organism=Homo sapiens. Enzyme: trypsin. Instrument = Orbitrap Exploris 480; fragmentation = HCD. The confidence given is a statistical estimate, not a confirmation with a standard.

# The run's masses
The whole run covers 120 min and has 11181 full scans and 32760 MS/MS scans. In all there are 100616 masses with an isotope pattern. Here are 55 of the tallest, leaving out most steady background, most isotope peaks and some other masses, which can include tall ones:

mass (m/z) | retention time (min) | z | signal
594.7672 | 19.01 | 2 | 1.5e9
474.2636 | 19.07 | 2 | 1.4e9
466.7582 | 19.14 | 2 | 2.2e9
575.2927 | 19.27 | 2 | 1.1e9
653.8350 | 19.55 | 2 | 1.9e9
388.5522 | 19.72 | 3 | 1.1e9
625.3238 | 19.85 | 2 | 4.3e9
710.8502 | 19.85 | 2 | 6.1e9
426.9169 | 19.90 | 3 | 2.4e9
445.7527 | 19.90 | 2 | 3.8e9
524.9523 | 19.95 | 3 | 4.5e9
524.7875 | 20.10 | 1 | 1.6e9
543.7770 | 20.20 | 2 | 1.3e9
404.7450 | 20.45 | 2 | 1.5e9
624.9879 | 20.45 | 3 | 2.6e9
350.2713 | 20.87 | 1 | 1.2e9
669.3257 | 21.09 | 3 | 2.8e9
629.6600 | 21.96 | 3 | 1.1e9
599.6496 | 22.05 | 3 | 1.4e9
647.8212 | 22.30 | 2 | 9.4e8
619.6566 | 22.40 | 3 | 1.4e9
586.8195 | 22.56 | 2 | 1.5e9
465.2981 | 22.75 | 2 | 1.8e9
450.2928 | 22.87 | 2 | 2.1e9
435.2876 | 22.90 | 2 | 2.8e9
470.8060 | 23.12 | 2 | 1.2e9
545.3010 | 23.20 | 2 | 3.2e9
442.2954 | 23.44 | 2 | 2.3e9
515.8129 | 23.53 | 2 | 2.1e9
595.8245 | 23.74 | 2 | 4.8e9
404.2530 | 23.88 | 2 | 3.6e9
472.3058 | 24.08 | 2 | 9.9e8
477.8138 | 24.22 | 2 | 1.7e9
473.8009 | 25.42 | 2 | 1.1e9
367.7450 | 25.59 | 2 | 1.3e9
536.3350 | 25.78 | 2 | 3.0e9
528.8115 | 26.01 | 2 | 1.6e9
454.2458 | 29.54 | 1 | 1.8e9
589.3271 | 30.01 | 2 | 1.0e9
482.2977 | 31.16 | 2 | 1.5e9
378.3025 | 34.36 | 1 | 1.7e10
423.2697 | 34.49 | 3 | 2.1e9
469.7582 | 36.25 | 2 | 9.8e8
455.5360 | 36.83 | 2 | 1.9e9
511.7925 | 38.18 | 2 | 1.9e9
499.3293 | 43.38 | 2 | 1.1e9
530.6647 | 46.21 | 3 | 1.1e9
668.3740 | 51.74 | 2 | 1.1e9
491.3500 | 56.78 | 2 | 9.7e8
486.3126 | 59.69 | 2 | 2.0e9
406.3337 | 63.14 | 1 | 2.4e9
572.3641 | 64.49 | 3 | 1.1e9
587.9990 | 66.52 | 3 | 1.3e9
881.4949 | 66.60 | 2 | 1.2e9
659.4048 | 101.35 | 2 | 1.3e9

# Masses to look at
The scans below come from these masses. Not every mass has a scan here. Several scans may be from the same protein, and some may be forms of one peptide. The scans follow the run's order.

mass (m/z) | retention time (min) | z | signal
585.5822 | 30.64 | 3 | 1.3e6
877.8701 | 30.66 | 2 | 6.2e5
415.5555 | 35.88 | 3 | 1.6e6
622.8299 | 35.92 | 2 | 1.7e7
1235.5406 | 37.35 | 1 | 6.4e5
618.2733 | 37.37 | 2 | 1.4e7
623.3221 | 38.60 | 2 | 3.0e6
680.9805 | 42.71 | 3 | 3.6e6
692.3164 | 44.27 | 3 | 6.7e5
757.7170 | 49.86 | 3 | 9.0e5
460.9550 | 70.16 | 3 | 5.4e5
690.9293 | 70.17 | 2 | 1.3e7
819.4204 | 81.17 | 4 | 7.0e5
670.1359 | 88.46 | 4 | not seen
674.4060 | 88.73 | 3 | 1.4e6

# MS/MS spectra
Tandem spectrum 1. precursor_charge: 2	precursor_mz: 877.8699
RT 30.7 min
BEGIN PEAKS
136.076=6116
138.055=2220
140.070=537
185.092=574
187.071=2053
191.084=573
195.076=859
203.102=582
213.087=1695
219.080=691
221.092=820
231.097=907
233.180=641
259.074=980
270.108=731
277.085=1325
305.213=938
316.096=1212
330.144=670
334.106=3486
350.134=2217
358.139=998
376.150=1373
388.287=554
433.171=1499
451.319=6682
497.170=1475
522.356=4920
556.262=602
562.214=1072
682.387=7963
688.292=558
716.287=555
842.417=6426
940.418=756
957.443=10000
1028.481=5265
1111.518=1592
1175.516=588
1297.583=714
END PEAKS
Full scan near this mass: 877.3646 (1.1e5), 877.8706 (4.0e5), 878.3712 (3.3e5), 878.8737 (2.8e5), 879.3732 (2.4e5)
Ion assignments:
- Y immonium, 136.076
- int. GE, 187.071
- int. M[Oxidation]A-28, 191.084
- a2, 203.102
- b2-18, 213.087
- int. M[Oxidation]A, 219.080
- int. YG, 221.092
- b2, 231.097
- int. EM[Oxidation]-18, 259.074
- int. EM[Oxidation], 277.085
- intact tag, 305.213
- int. GEM[Oxidation]-18, 316.096
- int. GEM[Oxidation], 334.106
- int. YGE, 350.134
- b3-18, 376.150
- b4-18, 433.171
- y1, 451.319
- int. YGEM[Oxidation], 497.170
- y2, 522.356
- b5-18, 562.214
- y3, 682.387
- y4, 842.417
- y5-17, 940.418
- y5, 957.443
- y6, 1028.481
- y7-64, 1111.518
- y7, 1175.516
- y9-64, 1297.583
Best match: ETYGEM[Oxidation]ADC[Carbamidomethyl]C[Carbamidomethyl]AK[TMTpro], confident
From: Albumin (ALB, P02768)

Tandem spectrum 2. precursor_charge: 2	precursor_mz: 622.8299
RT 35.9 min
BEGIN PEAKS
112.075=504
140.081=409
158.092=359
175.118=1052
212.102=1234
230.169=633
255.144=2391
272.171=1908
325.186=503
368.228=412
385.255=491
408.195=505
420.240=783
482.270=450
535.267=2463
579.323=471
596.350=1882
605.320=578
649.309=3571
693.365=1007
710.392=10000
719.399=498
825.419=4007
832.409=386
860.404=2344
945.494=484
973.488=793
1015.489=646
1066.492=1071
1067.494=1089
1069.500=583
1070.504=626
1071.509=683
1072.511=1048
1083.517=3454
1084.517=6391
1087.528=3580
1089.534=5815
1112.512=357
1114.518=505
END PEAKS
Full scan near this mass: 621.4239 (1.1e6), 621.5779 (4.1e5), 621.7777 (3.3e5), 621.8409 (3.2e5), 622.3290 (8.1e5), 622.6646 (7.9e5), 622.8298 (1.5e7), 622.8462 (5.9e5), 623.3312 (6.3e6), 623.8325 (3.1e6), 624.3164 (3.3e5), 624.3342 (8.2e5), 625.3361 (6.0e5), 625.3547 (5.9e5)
Ion assignments:
- y1-17, 158.092
- y1, 175.118
- int. NP, 212.102
- y2-17, 255.144
- y2, 272.171
- int. PNL, 325.186
- y3-17, 368.228
- y3, 385.255
- b1, 420.240
- y4-17, 482.270
- b2, 535.267
- y5-17, 579.323
- y5, 596.350
- b3, 649.309
- y6-17, 693.365
- y6, 710.392
- y7, 825.419
- a5, 832.409
- b5, 860.404
- a6, 945.494
- b6, 973.488
Best match: [TMTpro]-DDNPNLPR, confident
From: Albumin (ALB, P02768)

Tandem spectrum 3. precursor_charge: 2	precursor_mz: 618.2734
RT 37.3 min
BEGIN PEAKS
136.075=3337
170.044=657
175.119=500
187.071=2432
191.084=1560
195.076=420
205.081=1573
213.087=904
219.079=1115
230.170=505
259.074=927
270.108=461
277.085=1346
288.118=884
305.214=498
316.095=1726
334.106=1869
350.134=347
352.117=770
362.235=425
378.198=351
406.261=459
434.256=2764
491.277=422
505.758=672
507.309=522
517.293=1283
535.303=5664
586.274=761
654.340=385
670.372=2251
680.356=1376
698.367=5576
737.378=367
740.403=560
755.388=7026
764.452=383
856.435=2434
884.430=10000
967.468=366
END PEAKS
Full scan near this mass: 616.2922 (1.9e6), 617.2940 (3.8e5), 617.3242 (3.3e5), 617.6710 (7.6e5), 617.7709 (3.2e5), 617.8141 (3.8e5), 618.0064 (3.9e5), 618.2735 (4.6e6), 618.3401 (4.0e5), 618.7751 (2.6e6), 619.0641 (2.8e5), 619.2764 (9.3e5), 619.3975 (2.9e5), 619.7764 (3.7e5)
Ion assignments:
- Y immonium, 136.075
- y2-18, 187.071
- int. M[Oxidation]A-28, 191.084
- y2, 205.081
- int. M[Oxidation]A, 219.079
- int. EM[Oxidation]-18, 259.074
- int. EM[Oxidation], 277.085
- y3-64, 288.118
- intact tag, 305.214
- y3-18, 334.106
- int. YGE, 350.134
- y3, 352.117
- a1, 406.261
- b1, 434.256
- a2, 507.309
- b2-18, 517.293
- b2, 535.303
- prec-64^2, 586.274
- a3, 670.372
- b3-18, 680.356
- b3, 698.367
- b4-18, 737.378
- b4, 755.388
- a5, 856.435
- b5, 884.430
- b6-64, 967.468
Best match: [TMTpro]-ETYGEM[Oxidation]AD, confident
From: Albumin (ALB, P02768)

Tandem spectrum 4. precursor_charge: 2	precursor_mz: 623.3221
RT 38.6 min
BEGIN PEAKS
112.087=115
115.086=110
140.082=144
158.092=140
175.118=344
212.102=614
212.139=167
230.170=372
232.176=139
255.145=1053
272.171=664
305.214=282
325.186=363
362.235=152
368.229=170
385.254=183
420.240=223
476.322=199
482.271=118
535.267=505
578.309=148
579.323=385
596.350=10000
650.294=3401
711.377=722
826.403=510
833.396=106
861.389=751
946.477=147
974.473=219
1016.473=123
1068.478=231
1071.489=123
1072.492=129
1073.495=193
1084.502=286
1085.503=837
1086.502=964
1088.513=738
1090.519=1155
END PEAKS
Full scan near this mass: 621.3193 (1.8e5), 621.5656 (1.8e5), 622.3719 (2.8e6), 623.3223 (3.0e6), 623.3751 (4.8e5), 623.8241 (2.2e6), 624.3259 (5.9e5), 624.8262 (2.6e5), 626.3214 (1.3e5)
Relative to scan 2, this peptide measures about 0.98 Da heavier. Shared peaks include that scan's b1, b2, y1, y2, y3 and y5. Moved by the same mass: that scan's b3 to 650.294, b5 to 861.389, b6 to 974.473, y6 to 711.377, y7 to 826.403.
Ion assignments:
- R-17 immonium, 112.087
- y1-17, 158.092
- y1, 175.118
- int. PN, 212.102
- y2-17, 255.145
- y2, 272.171
- intact tag, 305.214
- int. PNL, 325.186
- y3-17, 368.229
- y3, 385.254
- b1, 420.240
- y4-17, 482.271
- b2, 535.267
- y5-17, 579.323
- y5, 596.350
- b3, 650.294
- y6, 711.377
- y7, 826.403
- a5, 833.396
- b5, 861.389
- a6, 946.477
- b6, 974.473
Best match: [TMTpro]-DDN[Deamidated]PNLPR, confident
From: Albumin (ALB, P02768)

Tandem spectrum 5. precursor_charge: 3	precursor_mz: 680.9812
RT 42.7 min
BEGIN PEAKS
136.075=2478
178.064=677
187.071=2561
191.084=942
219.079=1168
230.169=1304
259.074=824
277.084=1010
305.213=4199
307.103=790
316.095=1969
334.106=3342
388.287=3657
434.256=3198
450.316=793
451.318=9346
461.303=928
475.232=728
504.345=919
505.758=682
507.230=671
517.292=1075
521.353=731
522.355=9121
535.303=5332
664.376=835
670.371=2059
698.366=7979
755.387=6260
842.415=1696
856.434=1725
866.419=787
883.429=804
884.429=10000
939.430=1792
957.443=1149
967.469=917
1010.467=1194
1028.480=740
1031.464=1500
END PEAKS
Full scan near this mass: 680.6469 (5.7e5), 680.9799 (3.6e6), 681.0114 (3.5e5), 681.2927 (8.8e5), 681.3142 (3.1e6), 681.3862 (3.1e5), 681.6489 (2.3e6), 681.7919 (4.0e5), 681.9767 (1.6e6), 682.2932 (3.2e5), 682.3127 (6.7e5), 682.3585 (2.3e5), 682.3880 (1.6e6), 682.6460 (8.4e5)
Relative to scan 1, this peptide measures about 286.20 Da heavier. The peaks in common include scan 1's y1, y2 and y4.
Ion assignments:
- Y immonium, 136.075
- int. GE, 187.071
- int. M[Oxidation]A-28, 191.084
- int. M[Oxidation]A, 219.079
- int. EM[Oxidation]-18, 259.074
- int. EM[Oxidation], 277.084
- intact tag, 305.213
- int. M[Oxidation]AD[Dehydrated], 316.095
- int. GEM[Oxidation], 334.106
- b1, 434.256
- y1, 451.318
- y2-18, 504.345
- b2-18, 517.292
- y2, 522.355
- b2, 535.303
- y3-18, 664.376
- a3, 670.371
- b3, 698.366
- b4, 755.387
- y4, 842.415
- a5, 856.434
- b5-18, 866.419
- b5, 884.429
- y5, 939.430
- b6-64, 967.469
- y6, 1010.467
- b6, 1031.464
Best match: [TMTpro]-ETYGEM[Oxidation]AD[Dehydrated]C[Carbamidomethyl]C[Carbamidomethyl]AK[TMTpro], probable
From: Albumin (ALB, P02768)

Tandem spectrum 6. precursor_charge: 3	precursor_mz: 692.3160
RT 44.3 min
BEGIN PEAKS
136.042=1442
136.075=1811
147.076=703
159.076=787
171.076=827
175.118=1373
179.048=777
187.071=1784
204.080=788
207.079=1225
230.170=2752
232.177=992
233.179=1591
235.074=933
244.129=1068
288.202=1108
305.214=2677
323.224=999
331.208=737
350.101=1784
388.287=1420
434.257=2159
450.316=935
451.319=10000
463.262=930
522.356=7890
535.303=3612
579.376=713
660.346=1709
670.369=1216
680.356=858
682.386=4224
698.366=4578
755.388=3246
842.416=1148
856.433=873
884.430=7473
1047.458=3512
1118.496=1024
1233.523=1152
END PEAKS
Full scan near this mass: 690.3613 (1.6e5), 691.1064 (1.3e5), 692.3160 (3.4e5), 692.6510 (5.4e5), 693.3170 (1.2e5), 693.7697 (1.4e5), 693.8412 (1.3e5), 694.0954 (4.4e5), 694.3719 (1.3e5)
Against scan 1, the neutral mass is about 320.20 Da heavier. The peaks in common include that scan's y1, y2, y3 and y4.
Ion assignments:
- Y immonium, 136.075
- int. GE-28, 159.076
- int. GE, 187.071
- int. M[Dioxidation]A-28, 207.079
- int. M[Dioxidation]A, 235.074
- intact tag, 305.214
- int. GEM[Dioxidation], 350.101
- b1, 434.257
- y1, 451.319
- y2, 522.356
- b2, 535.303
- a3, 670.369
- b3-18, 680.356
- y3, 682.386
- b3, 698.366
- b4, 755.388
- y4, 842.416
- a5, 856.433
- b5, 884.430
- b6, 1047.458
- b7, 1118.496
- b8, 1233.523
Best match: [TMTpro]-ETYGEM[Dioxidation]ADC[Carbamidomethyl]C[Carbamidomethyl]AK[TMTpro], probable
From: Albumin (ALB, P02768)

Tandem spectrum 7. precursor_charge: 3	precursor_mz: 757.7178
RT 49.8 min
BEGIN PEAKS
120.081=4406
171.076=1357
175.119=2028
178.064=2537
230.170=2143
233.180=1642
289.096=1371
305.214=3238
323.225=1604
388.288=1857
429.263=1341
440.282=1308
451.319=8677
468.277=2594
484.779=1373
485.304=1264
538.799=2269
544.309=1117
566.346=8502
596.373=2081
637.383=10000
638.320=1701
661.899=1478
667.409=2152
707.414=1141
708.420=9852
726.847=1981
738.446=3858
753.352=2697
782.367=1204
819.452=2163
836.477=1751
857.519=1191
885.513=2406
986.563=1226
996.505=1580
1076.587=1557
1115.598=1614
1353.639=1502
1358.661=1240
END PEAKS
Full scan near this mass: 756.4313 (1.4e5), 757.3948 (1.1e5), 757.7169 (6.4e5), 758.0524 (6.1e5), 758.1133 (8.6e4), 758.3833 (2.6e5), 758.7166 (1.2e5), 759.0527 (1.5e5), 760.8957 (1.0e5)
Ion assignments:
- F immonium, 120.081
- int. C[Carbamidomethyl]Q, 289.096
- intact tag, 305.214
- y1, 451.319
- b6-18^2, 484.779
- y2, 566.346
- b2, 596.373
- y3, 637.383
- b8^2, 638.320
- b3, 667.409
- y4, 708.420
- b4, 738.446
- b10^2, 782.367
- y5-17, 819.452
- y5, 836.477
- a5, 857.519
- b5, 885.513
- b6, 986.563
- y6, 996.505
- b7, 1115.598
Best match: YK[TMTpro]AAFTEC[Carbamidomethyl]C[Carbamidomethyl]QAADK[TMTpro], confident
From: Albumin (ALB, P02768)

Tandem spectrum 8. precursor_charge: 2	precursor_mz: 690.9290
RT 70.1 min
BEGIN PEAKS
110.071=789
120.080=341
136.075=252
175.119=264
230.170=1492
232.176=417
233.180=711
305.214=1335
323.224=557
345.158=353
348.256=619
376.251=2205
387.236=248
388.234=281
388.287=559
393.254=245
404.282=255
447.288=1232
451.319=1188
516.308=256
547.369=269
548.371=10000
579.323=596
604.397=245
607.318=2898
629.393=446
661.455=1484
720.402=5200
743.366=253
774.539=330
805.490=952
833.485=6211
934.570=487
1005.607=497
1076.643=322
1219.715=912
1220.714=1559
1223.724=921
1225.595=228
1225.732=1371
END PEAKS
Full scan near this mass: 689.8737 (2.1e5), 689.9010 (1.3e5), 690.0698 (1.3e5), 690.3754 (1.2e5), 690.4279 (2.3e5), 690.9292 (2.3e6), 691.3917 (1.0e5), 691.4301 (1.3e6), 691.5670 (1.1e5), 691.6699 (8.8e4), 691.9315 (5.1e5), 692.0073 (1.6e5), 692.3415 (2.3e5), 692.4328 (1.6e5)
Ion assignments:
- intact tag, 305.214
- int. AC[Carbamidomethyl]L, 345.158
- a1, 348.256
- b1, 376.251
- b2, 447.288
- y1, 451.319
- y2, 548.371
- a3, 579.323
- b3, 607.318
- y3, 661.455
- b4, 720.402
- y4, 774.539
- a5, 805.490
- b5, 833.485
- y5, 934.570
- y6, 1005.607
Best match: [TMTpro]-AAC[Carbamidomethyl]LLPK[TMTpro], confident
From: Albumin (ALB, P02768)

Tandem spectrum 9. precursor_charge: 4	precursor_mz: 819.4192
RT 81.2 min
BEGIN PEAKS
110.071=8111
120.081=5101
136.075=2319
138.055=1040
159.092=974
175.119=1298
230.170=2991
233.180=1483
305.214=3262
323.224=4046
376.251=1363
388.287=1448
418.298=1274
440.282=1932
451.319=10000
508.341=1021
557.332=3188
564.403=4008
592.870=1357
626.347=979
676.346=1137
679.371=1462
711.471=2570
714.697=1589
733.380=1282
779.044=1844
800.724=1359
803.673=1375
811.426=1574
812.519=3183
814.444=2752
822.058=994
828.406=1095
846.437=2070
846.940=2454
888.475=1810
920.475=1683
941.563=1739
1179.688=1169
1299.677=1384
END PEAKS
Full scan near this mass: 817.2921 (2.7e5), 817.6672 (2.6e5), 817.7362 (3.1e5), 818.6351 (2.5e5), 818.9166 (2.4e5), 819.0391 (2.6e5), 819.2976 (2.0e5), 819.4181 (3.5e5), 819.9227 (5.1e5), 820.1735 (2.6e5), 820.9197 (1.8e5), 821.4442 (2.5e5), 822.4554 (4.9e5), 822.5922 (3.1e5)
Ion assignments:
- H immonium, 110.071
- F immonium, 120.081
- intact tag, 305.214
- b1, 418.298
- y1, 451.319
- b7^2, 557.332
- y2, 564.403
- y3, 711.471
- y4, 812.519
- b12^2, 846.437
- b12^2 isotope, 846.940
- y5, 941.563
- y8, 1299.677
Best match: [TMTpro]-LVRPEVDVM[Oxidation]C[Carbamidomethyl]TAFHDNEETFLK[TMTpro], probable
From: Albumin (ALB, P02768)

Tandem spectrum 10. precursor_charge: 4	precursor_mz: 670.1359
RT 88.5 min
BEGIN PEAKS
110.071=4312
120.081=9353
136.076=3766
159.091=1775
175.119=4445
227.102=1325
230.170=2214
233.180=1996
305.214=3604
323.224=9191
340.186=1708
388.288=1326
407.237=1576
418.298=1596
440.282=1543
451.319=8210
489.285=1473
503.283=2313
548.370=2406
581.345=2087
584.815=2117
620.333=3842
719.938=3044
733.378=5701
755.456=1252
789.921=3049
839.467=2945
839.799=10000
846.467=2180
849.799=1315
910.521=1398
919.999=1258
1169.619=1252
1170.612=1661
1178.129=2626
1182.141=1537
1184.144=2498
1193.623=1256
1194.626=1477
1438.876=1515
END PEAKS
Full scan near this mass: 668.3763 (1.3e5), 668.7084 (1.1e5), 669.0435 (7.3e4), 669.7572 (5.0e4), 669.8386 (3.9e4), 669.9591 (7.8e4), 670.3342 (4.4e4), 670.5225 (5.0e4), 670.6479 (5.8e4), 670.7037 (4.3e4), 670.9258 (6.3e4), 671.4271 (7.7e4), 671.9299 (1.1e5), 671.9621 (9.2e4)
Ion assignments:
- H immonium, 110.071
- F immonium, 120.081
- Y immonium, 136.076
- intact tag, 305.214
- int. PEL, 340.186
- b5^2, 503.283
- b2-17, 581.345
- b6^2, 584.815
- b7^2, 620.333
- y9^2, 719.938
- b9^2, 733.378
- y10^2, 755.456
- b10^2, 789.921
- b11^2, 846.467
- y12^2, 910.521
- b12^2, 919.999
- y9, 1438.876
Best match: [TMTpro]-RHPYFYAPELLFFAK[TMTpro]R[Methyl], unlikely
From: Albumin (ALB, P02768), if the peptide is right

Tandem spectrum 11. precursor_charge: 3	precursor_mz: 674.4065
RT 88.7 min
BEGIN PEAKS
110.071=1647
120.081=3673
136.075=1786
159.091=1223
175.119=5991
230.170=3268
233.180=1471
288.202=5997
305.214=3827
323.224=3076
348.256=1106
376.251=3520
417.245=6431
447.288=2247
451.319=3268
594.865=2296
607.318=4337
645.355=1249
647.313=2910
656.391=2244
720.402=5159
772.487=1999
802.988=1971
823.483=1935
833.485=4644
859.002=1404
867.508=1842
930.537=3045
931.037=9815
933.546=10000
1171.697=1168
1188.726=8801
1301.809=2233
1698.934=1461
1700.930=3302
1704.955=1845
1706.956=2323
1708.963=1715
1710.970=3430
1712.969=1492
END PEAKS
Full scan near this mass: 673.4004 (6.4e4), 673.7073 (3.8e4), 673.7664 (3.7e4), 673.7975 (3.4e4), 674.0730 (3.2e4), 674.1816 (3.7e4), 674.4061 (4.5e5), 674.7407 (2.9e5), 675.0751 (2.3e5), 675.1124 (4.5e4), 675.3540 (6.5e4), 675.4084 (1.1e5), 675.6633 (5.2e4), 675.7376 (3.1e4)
Ion assignments: no ion series assigned
Best match: no confident match

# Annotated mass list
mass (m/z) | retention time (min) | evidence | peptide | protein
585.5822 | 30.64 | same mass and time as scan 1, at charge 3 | ETYGEM[Oxidation]ADC[Carbamidomethyl]C[Carbamidomethyl]AK[TMTpro] | ALB
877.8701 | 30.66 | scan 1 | ETYGEM[Oxidation]ADC[Carbamidomethyl]C[Carbamidomethyl]AK[TMTpro] | ALB
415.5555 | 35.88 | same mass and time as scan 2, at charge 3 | [TMTpro]-DDNPNLPR | ALB
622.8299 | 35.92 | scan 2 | [TMTpro]-DDNPNLPR | ALB
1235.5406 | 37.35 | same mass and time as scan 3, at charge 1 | [TMTpro]-ETYGEM[Oxidation]AD | ALB
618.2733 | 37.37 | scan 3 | [TMTpro]-ETYGEM[Oxidation]AD | ALB
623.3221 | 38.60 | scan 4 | [TMTpro]-DDN[Deamidated]PNLPR | ALB
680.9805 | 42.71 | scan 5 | [TMTpro]-ETYGEM[Oxidation]AD[Dehydrated]C[Carbamidomethyl]C[Carbamidomethyl]AK[TMTpro] | ALB
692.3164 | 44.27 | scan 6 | [TMTpro]-ETYGEM[Dioxidation]ADC[Carbamidomethyl]C[Carbamidomethyl]AK[TMTpro] | ALB
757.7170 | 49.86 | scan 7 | YK[TMTpro]AAFTEC[Carbamidomethyl]C[Carbamidomethyl]QAADK[TMTpro] | ALB
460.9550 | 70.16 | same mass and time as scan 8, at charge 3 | [TMTpro]-AAC[Carbamidomethyl]LLPK[TMTpro] | ALB
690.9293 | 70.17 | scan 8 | [TMTpro]-AAC[Carbamidomethyl]LLPK[TMTpro] | ALB
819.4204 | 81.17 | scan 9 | [TMTpro]-LVRPEVDVM[Oxidation]C[Carbamidomethyl]TAFHDNEETFLK[TMTpro] | ALB
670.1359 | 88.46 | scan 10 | [TMTpro]-RHPYFYAPELLFFAK[TMTpro]R[Methyl] (only a guess) | ALB, if the peptide is right
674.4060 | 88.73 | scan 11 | unassigned | -

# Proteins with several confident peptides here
- Scans 1, 2, 3, 4, 5, 6, 7, 8 and 9: 6 peptides of Albumin (ALB, P02768). These scans cover residues 106-117, 131-160 and 185-205 of its 609 residues. Scan 10 may belong here too.